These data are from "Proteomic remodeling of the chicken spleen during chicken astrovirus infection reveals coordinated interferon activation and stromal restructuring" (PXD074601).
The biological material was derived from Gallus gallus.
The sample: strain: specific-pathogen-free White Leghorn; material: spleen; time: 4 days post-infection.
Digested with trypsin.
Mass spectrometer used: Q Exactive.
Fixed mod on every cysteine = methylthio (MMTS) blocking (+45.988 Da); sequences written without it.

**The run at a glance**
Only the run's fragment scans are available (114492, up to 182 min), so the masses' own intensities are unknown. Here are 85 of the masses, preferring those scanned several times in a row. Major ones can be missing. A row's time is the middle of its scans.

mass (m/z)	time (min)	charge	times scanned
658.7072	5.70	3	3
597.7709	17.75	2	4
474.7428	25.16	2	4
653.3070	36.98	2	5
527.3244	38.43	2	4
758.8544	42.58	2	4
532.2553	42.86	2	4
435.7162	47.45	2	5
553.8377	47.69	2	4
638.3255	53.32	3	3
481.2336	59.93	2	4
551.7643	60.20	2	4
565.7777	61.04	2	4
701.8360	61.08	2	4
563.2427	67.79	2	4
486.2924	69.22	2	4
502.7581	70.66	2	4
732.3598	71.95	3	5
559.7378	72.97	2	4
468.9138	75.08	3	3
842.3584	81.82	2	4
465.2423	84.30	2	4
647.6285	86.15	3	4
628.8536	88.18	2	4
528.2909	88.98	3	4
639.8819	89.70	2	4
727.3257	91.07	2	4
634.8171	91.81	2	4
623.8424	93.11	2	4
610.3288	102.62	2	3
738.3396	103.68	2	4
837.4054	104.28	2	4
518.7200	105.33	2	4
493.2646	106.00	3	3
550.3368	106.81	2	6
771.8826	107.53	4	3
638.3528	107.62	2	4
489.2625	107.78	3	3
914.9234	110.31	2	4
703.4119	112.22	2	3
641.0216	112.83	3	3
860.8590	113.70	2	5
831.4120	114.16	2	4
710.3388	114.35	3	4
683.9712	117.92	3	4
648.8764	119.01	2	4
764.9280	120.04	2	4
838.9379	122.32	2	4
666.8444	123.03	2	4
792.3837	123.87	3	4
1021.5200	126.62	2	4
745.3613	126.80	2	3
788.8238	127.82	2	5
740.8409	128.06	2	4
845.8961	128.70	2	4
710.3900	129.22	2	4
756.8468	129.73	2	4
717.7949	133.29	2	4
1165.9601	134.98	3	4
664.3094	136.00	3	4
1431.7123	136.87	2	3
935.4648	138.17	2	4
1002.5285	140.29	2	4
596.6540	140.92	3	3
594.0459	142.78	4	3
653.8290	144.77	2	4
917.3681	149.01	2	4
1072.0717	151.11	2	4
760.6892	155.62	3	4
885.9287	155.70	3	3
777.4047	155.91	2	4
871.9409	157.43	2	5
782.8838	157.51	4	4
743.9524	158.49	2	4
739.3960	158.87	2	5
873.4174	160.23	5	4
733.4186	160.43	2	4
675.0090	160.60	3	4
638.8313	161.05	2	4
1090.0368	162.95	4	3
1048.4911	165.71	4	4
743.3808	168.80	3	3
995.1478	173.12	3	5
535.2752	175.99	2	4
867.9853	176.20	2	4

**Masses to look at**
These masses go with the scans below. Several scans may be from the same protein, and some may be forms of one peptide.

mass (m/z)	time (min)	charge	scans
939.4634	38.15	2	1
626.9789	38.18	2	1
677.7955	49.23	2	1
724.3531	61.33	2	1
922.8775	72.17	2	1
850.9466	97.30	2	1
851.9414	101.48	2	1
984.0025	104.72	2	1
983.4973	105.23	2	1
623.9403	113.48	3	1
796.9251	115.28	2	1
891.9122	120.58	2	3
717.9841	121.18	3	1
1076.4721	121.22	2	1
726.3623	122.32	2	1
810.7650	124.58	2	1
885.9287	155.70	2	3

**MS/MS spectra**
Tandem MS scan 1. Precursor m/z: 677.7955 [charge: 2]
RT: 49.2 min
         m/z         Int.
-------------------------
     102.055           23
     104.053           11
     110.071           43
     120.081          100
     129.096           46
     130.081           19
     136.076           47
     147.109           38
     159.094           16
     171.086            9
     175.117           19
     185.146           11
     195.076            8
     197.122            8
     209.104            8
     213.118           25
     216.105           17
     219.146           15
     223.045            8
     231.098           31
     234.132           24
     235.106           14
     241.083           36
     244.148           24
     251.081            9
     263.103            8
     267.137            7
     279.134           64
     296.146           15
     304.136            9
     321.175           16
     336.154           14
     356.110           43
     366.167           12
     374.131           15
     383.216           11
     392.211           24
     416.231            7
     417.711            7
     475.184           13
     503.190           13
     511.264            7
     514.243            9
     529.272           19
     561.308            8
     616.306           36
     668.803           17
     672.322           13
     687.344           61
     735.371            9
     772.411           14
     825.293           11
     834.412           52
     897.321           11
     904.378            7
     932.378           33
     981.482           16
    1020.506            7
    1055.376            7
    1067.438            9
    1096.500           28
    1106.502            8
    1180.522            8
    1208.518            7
Annotated peaks: 102.06 a1; 110.07 immonium H; 120.08 immonium F; 209.10 int. HA; 231.10 a2; 235.11 int. DF-CO; 241.08 b2-H2O; 263.10 int. DF; 321.18 y3; 356.11 b3-H2O; 392.21 y4; 417.71 y8++; 511.26 y5-H2O; 529.27 y5; 616.31 y6; 668.80 precursor-H2O++; 687.34 y7; 834.41 y8; 981.48 y9; 1096.50 y10; 1208.52 y11-NH3
Ranking:
#1 EEDFFASHASSK (0.90)

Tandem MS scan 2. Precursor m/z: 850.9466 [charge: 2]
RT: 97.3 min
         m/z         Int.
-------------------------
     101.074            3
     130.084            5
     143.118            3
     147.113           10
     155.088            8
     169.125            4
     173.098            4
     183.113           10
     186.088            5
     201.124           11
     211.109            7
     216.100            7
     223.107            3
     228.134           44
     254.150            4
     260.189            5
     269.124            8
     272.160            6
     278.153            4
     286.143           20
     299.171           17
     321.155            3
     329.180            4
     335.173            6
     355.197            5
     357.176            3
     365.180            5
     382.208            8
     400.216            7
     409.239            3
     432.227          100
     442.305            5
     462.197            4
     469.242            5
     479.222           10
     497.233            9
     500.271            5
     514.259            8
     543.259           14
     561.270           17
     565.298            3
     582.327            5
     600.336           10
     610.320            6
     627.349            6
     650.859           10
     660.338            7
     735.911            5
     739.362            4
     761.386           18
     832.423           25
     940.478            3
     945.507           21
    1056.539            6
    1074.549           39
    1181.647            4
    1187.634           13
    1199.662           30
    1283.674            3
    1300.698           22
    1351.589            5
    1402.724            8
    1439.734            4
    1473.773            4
Annotated peaks: 130.08 y1-NH3; 147.11 y1; 183.11 int. TV-H2O; 186.09 int. NA; 201.12 int. TV; 211.11 b2-NH3; 216.10 int. TN; 228.13 b2; 254.15 int. ATV-H2O; 272.16 int. ATV; 278.15 y2; 299.17 b3; 329.18 int. TNI; 335.17 y3; 357.18 int. NIE; 382.21 b4-H2O; 400.22 b4; 432.23 y4; 497.23 b5-NH3; 514.26 b5; 543.26 y5-H2O; 561.27 y5; 610.32 b6-NH3; 627.35 b6; 660.34 y6; 739.36 b7-NH3; 761.39 y7; 832.42 y8; 945.51 y9; 1056.54 y10-H2O; 1074.55 y10; 1187.63 y11; 1283.67 y12-H2O; 1402.72 y13; 1473.77 y14
Ranking:
#1 LNATNIELATVEPGMK (0.99)
Likely interfering peptide: DLGITPTVIRDEELK (2+), giving 500.27 b5; 1181.65 b11; 1199.66 y10; 1439.73 b13

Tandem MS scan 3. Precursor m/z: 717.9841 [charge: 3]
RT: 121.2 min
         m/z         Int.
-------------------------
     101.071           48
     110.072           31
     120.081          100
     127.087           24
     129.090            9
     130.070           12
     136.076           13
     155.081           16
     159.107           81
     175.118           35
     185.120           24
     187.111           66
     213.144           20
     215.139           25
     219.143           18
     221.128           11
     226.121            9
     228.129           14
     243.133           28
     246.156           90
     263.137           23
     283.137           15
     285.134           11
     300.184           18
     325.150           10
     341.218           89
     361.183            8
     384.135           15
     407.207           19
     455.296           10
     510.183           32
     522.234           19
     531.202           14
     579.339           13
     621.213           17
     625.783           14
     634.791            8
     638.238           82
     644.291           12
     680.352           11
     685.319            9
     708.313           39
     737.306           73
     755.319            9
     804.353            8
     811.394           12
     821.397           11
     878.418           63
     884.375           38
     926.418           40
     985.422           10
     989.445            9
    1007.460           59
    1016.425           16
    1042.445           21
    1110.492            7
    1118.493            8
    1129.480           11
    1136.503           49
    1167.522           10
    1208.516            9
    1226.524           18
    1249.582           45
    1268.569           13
Annotated peaks: 101.07 immonium Q; 110.07 immonium H; 120.08 immonium F; 127.09 a2; 155.08 b2; 175.12 y1; 226.12 int. PQ; 246.16 y2; 283.14 b3; 285.13 int. FH; 361.18 y3; 384.14 int. HMD; 510.18 y4; 531.20 int. FHMD; 621.21 y5-NH3; 625.78 b12-H2O++; 634.79 b12++; 638.24 y5; 680.35 b6; 737.31 y6; 811.39 b7; 884.38 y7; 926.42 b8; 985.42 y8; 1042.45 y9; 1110.49 b10; 1129.48 y10; 1167.52 b11; 1208.52 y11-H2O; 1226.52 y11; 1268.57 b12
Ranking:
#1 GPQLFHMDPSGTFVQCDAR (0.99)
Likely interfering peptide: SVLEEGLWDTMR (2+), giving 407.21 y3; 522.23 y4; 708.31 y5; 821.40 y6; 878.42 y7; 1007.46 y8; 1136.50 y9; 1249.58 y10

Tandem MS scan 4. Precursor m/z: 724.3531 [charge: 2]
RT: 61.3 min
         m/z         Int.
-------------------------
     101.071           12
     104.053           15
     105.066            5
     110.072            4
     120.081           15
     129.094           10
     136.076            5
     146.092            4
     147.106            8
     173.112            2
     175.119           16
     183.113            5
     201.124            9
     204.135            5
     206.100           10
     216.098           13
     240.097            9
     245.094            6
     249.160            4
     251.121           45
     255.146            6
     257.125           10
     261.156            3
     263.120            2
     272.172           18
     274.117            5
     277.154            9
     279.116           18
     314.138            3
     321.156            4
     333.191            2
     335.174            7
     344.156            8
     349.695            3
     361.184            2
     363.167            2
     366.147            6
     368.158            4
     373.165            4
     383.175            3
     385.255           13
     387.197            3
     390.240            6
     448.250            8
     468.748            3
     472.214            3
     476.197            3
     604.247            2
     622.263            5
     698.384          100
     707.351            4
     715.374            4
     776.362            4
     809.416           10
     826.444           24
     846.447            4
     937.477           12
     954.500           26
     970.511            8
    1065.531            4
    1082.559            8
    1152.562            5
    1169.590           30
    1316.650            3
Annotated peaks: 101.07 immonium Q; 104.05 immonium M; 120.08 immonium F; 175.12 y1; 216.10 int. SQ; 251.12 a2; 255.15 y2-NH3; 257.13 int. QQ; 272.17 y2; 279.12 b2; 344.16 int. SQQ; 349.70 y6++; 363.17 int. FSQ; 366.15 b3; 385.26 y3; 468.75 y8-H2O++; 472.21 int. SQQQ; 476.20 b4-H2O; 622.26 b5; 698.38 y6; 809.42 y7-NH3; 826.44 y7; 937.48 y8-NH3; 954.50 y8; 1065.53 y9-NH3; 1082.56 y9; 1152.56 y10-NH3; 1169.59 y10; 1316.65 y11
Ranking:
#1 MFSQQQPSELPR (0.99)

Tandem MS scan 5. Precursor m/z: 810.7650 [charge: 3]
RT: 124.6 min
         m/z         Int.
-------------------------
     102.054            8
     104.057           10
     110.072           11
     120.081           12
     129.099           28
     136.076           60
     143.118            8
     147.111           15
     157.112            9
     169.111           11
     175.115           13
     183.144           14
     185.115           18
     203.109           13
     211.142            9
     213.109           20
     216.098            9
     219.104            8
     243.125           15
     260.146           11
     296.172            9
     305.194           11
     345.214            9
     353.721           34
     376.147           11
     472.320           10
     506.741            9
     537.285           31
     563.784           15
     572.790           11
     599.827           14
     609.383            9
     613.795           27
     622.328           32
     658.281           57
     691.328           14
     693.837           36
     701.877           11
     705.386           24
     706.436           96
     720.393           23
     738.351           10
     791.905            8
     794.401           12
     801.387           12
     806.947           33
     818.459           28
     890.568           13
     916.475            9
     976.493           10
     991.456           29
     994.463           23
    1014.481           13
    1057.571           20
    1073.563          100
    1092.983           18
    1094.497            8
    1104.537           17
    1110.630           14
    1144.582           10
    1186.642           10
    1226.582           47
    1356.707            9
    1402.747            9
Annotated peaks: 120.08 b2-H2O++; 136.08 immonium Y; 147.11 y1; 203.11 y3-NH3++; 537.29 y10++; 563.78 b11-H2O++; 572.79 b11++; 622.33 b12++; 976.49 y9; 1073.56 y10; 1144.58 b11; 1186.64 y11; 1356.71 b13
Ranking:
#1 KQPAGGYNITNVLPSAPDIAQFK selected as M+1 (0.40)
#2 anything else (0.60)

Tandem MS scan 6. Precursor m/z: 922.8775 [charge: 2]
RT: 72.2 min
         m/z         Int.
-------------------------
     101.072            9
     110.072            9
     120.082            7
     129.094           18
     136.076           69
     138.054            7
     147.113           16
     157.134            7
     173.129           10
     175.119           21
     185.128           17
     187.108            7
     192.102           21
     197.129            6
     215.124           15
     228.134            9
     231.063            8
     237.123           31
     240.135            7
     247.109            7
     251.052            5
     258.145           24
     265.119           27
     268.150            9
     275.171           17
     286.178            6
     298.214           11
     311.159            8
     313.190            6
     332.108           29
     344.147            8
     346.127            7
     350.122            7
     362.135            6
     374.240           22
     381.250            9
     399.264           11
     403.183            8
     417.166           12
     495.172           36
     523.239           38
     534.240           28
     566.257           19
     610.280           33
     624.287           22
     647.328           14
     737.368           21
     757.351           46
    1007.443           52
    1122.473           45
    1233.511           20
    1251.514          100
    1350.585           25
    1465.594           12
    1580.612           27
Annotated peaks: 120.08 immonium F; 136.08 immonium Y; 175.12 y1; 231.06 int. DD; 237.12 a2; 247.11 b2-H2O; 265.12 b2; 332.11 int. TDD; 344.15 int. DVE; 362.14 b3-H2O; 495.17 b4; 610.28 y6; 757.35 y7; 1007.44 y9; 1122.47 y10; 1233.51 y11-H2O; 1251.51 y11; 1350.59 y12
Ranking:
#1 YTDDVEDSYFSSSSSR (0.99)

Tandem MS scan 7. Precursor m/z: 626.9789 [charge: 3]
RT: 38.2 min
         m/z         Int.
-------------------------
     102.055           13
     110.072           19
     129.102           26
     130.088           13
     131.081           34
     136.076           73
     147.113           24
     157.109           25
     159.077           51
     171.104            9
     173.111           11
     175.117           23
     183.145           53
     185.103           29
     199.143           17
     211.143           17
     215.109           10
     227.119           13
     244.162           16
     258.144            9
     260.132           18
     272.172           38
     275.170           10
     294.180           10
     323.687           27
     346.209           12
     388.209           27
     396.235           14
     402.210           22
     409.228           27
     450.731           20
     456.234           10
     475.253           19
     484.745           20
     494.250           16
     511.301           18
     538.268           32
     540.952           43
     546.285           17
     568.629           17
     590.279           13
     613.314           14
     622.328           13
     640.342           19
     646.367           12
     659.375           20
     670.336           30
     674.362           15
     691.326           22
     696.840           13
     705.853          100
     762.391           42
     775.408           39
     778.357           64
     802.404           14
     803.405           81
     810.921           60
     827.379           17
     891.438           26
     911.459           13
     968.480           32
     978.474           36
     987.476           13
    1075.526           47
Annotated peaks: 102.06 immonium E; 129.10 y1-H2O; 130.09 y1-NH3; 136.08 immonium Y; 147.11 y1; 258.14 y2-NH3; 275.17 y2; 346.21 y3; 402.21 b6++; 450.73 b7++; 475.25 y4; 494.25 b8++; 511.30 b4; 538.27 y10++; 590.28 y5; 646.37 a5; 674.36 b5; 691.33 y6; 775.41 a6; 778.36 y7; 803.41 b6; 891.44 y8; 978.47 y9; 987.48 b8; 1075.53 y10
Ranking:
#1 RKPEYEPSLSTDEAQK selected as M+1 (0.99)

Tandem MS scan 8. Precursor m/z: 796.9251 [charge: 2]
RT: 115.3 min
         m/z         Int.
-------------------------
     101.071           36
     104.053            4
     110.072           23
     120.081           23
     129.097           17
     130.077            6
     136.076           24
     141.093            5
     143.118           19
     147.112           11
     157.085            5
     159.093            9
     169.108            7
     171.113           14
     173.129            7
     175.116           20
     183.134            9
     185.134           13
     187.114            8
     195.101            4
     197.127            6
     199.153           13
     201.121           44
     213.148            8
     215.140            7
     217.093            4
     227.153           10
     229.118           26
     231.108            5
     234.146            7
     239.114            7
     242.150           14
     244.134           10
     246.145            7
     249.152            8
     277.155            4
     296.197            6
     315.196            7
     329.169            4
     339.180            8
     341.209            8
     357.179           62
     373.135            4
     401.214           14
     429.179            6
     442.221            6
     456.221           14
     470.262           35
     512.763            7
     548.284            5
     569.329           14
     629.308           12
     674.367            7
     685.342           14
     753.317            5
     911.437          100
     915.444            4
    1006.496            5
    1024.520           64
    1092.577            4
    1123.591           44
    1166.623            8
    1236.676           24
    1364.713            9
Annotated peaks: 101.07 immonium Q; 110.07 immonium H; 120.08 immonium F; 201.12 a2; 229.12 b2; 242.15 int. LQ; 357.18 b3; 401.21 y3; 456.22 y7++; 470.26 b4; 512.76 y8++; 548.28 y4; 569.33 b5; 685.34 y5; 911.44 y7; 1024.52 y8; 1123.59 y9; 1236.68 y10
Ranking:
#1 DLQLVLPEHFPER (0.99)

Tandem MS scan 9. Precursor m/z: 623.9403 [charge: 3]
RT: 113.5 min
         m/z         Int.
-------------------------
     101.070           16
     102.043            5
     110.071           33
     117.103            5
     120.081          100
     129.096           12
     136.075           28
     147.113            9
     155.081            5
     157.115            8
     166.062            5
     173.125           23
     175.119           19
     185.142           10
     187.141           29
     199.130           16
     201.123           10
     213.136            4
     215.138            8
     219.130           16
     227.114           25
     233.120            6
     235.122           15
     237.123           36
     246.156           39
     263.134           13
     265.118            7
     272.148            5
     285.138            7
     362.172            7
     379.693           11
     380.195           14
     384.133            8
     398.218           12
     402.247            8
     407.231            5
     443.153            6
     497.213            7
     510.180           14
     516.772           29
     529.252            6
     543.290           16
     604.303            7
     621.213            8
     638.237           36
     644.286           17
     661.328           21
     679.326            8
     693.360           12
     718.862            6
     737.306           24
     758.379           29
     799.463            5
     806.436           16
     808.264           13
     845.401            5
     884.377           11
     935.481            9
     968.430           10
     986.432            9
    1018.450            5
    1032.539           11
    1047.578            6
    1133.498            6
Against scan 3, the neutral mass is about 282.13 Da lighter. Recurring here: that scan's y1, y2, y4, y5, y6 and y7. Moved by the same mass: scan 3's b6 to 398.22 (b3 here), b7 to 529.25 (b4 here), b8 to 644.29 (b5 here), b12 to 986.43 (b9 here).
Annotated peaks: 101.07 immonium Q; 110.07 immonium H; 120.08 immonium F; 175.12 y1; 246.16 y2; 362.17 b6-H2O++; 384.13 int. HMD; 398.22 b3; 510.18 y4; 529.25 b4; 621.21 y5-NH3; 638.24 y5; 644.29 b5; 737.31 y6; 884.38 y7; 968.43 b9-H2O; 986.43 b9; 1133.50 b10
Ranking:
#1 LFHMDPSGTFVQCDAR (0.99)

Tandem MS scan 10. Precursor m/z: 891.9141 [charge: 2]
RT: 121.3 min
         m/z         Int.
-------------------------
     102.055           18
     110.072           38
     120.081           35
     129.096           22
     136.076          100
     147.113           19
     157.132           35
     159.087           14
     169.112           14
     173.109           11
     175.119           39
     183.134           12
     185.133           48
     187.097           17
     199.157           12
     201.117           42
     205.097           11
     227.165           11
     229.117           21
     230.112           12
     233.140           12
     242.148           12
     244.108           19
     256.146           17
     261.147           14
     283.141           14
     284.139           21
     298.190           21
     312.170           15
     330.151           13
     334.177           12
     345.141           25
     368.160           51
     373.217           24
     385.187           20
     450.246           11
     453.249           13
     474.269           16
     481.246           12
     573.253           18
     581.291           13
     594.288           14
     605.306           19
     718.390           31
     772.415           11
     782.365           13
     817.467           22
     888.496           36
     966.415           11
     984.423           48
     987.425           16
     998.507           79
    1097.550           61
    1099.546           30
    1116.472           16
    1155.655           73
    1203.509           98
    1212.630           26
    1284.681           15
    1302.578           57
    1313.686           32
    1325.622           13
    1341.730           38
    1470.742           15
Annotated peaks: 102.06 immonium E; 120.08 immonium F; 136.08 immonium Y; 175.12 y1; 205.10 b2; 334.18 int. GYL; 368.16 b3; 450.25 y3; 453.25 a4; 481.25 b4; 581.29 y4; 987.43 y7; 1116.47 y8; 1203.51 y9; 1302.58 y10
Ranking:
#1 FGYLVSEENYMFQR (0.99)
Likely interfering peptide: DLTQDIISDTSGDFQK (2+), giving 147.11 y1; 229.12 b2; 573.25 b5; 594.29 y5; 782.37 y7; 984.42 y9; 1325.62 y12

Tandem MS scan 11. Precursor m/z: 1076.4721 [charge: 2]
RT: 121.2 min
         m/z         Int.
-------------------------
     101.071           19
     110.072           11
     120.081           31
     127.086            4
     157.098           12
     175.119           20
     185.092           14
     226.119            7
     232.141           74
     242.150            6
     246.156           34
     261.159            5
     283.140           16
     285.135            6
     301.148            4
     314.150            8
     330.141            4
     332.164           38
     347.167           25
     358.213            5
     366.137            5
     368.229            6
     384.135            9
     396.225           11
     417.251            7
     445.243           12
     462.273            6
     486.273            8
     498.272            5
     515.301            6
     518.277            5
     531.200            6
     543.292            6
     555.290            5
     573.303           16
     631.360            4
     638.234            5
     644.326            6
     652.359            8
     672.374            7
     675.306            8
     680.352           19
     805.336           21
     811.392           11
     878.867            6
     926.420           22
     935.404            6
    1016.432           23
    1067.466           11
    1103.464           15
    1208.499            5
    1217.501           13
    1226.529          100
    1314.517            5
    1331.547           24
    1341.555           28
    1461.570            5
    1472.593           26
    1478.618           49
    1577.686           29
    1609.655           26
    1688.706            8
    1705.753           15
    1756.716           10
The same neutral mass as scan 3, in a different charge state and at about the same time. Recurring here: that scan's b3, b6, b7, b8, y1, y2, y5 and y11.
Annotated peaks: 101.07 immonium Q; 110.07 immonium H; 120.08 immonium F; 127.09 a2; 157.10 int. PS-CO; 175.12 y1; 185.09 int. PS; 226.12 int. PQ; 242.15 int. QL; 246.16 y2; 261.16 int. LF; 283.14 b3; 285.14 int. FH; 368.23 a4; 384.14 int. HMD; 396.23 b4; 486.27 int. PQLF; 515.30 a5; 531.20 int. FHMD; 543.29 b5; 638.23 y5; 652.36 a6; 680.35 b6; 805.34 y14++; 811.39 b7; 878.87 y15++; 926.42 b8; 935.40 y16++; 1067.47 precursor-H2O++; 1226.53 y11; 1341.56 y12; 1472.59 y13; 1609.66 y14; 1756.72 y15
Ranking:
#1 GPQLFHMDPSGTFVQCDAR (0.99)

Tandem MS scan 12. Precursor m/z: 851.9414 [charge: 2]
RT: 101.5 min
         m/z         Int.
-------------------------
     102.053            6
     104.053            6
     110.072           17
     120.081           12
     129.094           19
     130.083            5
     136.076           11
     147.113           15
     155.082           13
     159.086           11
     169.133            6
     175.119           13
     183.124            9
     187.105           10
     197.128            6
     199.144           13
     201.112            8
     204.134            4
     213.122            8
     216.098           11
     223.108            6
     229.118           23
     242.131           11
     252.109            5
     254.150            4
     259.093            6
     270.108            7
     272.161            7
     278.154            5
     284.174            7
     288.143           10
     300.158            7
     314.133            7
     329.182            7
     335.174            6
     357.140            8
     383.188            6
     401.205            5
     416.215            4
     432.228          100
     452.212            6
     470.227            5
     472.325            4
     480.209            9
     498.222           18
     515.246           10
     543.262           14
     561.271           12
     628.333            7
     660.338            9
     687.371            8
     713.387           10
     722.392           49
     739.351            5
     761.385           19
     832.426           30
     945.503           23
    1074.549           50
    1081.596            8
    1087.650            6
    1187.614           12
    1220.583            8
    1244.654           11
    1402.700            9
Annotated peaks: 102.05 immonium E; 104.05 immonium M; 147.11 y1; 155.08 int. PG; 216.10 int. TN; 229.12 b2; 272.16 a3; 278.15 y2; 300.16 b3; 329.18 int. TNI; 335.17 y3; 383.19 b4-H2O; 401.21 b4; 432.23 y4; 498.22 b5-NH3; 515.25 b5; 543.26 y5-H2O; 561.27 y5; 628.33 b6; 660.34 y6; 739.35 b7-H2O; 761.39 y7; 832.43 y8; 945.50 y9; 1074.55 y10
Ranking:
#1 LN(deam)ATNIELATVEPGMK selected as M+1 (0.90)

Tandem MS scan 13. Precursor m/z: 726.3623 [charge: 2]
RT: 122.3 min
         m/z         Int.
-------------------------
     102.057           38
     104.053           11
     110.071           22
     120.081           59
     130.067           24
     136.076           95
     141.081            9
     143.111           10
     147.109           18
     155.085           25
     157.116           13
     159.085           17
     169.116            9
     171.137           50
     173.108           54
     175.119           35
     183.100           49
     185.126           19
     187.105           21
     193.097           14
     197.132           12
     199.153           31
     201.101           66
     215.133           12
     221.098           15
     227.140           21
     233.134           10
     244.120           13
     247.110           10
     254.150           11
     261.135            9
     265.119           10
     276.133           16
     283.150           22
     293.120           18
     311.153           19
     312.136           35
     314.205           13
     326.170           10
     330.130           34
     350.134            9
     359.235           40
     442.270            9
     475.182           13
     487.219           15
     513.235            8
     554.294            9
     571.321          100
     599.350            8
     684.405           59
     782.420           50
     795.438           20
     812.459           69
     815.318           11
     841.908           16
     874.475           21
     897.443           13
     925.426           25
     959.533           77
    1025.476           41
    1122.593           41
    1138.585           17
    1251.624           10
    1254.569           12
Annotated peaks: 102.06 a1; 120.08 immonium F; 136.08 immonium Y; 175.12 y1; 185.13 int. LA; 276.13 int. FQ; 326.17 int. LPD; 330.13 b3; 359.24 y3; 475.18 b4-H2O; 554.29 y5-NH3; 571.32 y5; 684.41 y6; 795.44 y7-NH3; 812.46 y7; 959.53 y8; 1122.59 y9; 1251.62 y10
Ranking:
#1 EAEYFQLPDLAR (0.99)

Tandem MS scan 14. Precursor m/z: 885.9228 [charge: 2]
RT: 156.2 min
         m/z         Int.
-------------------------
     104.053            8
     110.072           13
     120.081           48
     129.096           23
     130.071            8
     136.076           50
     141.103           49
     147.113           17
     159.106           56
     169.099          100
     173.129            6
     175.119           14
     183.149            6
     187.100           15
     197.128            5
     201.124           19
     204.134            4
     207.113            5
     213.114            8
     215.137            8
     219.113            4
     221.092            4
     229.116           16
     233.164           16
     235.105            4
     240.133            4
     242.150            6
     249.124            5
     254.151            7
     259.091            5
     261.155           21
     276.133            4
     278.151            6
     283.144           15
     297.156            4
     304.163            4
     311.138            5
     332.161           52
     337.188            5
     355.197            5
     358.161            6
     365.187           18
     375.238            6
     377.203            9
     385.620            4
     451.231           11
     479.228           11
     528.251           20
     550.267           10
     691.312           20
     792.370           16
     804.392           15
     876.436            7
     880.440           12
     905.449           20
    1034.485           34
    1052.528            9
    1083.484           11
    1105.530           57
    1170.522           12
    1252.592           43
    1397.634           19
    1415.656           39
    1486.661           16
Annotated peaks: 104.05 immonium M; 120.08 immonium F; 136.08 immonium Y; 147.11 y1; 169.10 b2-H2O; 197.13 int. VP; 215.14 int. TL; 219.11 int. FA; 278.15 y2; 283.14 int. YF-CO; 311.14 int. YF; 332.16 int. PAY; 337.19 b4-H2O; 355.20 b4; 365.19 y3; 479.23 int. PAYF; 528.25 y4; 550.27 int. PAYFA; 691.31 y5; 792.37 y13++; 804.39 y6; 876.44 precursor-H2O++; 905.45 y7; 1034.49 y8; 1105.53 y9; 1252.59 y10; 1397.63 y11-H2O; 1415.66 y11
Ranking:
#1 SVPAYFAETLYYSMK selected as M+1 (0.90)

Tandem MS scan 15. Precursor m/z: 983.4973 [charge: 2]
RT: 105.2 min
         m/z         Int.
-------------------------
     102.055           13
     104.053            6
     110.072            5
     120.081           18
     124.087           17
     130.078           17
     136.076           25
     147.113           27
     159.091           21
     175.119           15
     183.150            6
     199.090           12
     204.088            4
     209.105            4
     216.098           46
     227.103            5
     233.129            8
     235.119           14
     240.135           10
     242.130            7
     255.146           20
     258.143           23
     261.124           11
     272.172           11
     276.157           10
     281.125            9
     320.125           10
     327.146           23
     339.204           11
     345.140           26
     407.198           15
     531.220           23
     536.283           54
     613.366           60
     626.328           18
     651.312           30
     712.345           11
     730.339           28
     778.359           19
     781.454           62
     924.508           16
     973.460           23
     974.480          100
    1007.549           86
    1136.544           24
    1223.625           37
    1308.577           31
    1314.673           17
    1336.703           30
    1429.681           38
Annotated peaks: 102.06 immonium E; 147.11 y1; 159.09 immonium W; 216.10 b2; 227.10 int. EP; 258.14 y2-NH3; 339.20 int. PLQ; 345.14 b3; 531.22 b4; 613.37 y5; 781.45 y7; 1007.55 y9; 1223.63 y11; 1336.70 y12
Ranking:
#1 NTEWVLSEPEPAPLQQK (0.99)

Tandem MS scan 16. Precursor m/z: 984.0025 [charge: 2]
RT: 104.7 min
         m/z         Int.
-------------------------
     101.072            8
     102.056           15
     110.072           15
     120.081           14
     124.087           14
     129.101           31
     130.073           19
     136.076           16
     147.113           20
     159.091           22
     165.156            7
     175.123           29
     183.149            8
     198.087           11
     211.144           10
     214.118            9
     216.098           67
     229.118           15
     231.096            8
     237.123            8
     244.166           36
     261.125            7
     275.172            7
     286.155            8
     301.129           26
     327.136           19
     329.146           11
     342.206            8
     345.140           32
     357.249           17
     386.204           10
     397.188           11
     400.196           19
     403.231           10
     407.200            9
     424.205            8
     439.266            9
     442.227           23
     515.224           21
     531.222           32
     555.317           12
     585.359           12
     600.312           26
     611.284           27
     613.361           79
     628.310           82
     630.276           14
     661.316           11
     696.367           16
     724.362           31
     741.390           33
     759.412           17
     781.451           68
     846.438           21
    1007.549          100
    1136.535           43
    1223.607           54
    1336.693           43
Annotated peaks: 101.07 immonium Q; 102.06 immonium E; 129.10 y1-H2O; 147.11 y1; 159.09 immonium W; 183.15 int. PL-CO; 198.09 b2-H2O; 211.14 int. PL; 216.10 b2; 231.10 int. TE; 275.17 y2; 286.16 int. WV; 327.14 b3-H2O; 345.14 b3; 386.20 y3-NH3; 403.23 y3; 531.22 b4; 613.36 y5; 781.45 y7; 1007.55 y9; 1223.61 y11; 1336.69 y12
Ranking:
#1 NTEWVLSEPEPAPLQQK selected as M+1 (0.99)

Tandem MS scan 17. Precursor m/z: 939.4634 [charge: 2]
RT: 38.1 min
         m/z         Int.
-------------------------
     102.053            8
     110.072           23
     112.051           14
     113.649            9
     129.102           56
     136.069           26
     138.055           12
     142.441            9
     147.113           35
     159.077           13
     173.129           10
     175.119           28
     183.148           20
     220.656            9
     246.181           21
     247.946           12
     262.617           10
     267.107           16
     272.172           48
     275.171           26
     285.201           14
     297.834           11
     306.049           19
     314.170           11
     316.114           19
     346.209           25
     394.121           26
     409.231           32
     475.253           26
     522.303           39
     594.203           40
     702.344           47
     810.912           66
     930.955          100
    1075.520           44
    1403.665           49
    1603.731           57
Annotated peaks: 129.10 y1-H2O; 147.11 y1; 275.17 y2; 285.20 b2; 316.11 int. DEA; 346.21 y3; 475.25 y4; 702.34 b12++; 930.96 precursor-NH3++; 1075.52 y10; 1403.67 b12; 1603.73 b14
Ranking:
#1 RKPEYEPSLSTDEAQK (0.90)

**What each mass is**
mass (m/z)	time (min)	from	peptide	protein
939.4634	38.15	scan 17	RKPEYEPSLSTDEAQK	ARFGAP3
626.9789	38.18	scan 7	RKPEYEPSLSTDEAQK selected as M+1	ARFGAP3
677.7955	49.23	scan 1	EEDFFASHASSK	ARFGAP3
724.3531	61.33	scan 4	MFSQQQPSELPR	Potassium channel tetramerization domain containing 12 (A0A8V0X0Z1)
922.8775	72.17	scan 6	YTDDVEDSYFSSSSSR	ARFGAP3
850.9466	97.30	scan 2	LNATNIELATVEPGMK	Proteasome subunit alpha type (Q5ZJX9)
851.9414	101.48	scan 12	LN(deam)ATNIELATVEPGMK selected as M+1	Proteasome subunit alpha type (Q5ZJX9)
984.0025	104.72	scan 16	NTEWVLSEPEPAPLQQK selected as M+1	ARFGAP3
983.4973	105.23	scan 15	NTEWVLSEPEPAPLQQK	ARFGAP3
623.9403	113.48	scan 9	LFHMDPSGTFVQCDAR	Proteasome subunit alpha type (Q5ZJX9)
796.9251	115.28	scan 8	DLQLVLPEHFPER	Potassium channel tetramerization domain containing 12 (A0A8V0X0Z1)
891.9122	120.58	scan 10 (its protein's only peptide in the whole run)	FGYLVSEENYMFQR	GNPNAT1 (rests on one peptide)
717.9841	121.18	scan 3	GPQLFHMDPSGTFVQCDAR	Proteasome subunit alpha type (Q5ZJX9)
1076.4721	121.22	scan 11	GPQLFHMDPSGTFVQCDAR	Proteasome subunit alpha type (Q5ZJX9)
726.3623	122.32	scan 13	EAEYFQLPDLAR	Potassium channel tetramerization domain containing 12 (A0A8V0X0Z1)
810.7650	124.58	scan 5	KQPAGGYNITNVLPSAPDIAQFK selected as M+1 (only a guess)	ARFGAP3, if the peptide is right
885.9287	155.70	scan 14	SVPAYFAETLYYSMK selected as M+1	ANXA5

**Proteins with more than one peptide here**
- Scans 1, 6, 7, 15, 16 and 17: 4 peptides of ADP-ribosylation factor GTPase-activating protein 3 (ARFGAP3, A0A8V0YLF1). These scans cover residues 198-226, 390-405 and 456-471 of its 568 residues. Scan 5 may belong here too.
- Scans 2, 3, 9, 11 and 12: 3 peptides of Proteasome subunit alpha type (RCJMB04_14i9, Q5ZJX9). These scans cover residues 150-168 and 210-225 of its 241 residues.
- Scans 4, 8 and 13: 3 peptides of Potassium channel tetramerization domain containing 12 (A0A8V0X0Z1). These scans cover residues 47-58, 82-94 and 100-111 of its 142 residues.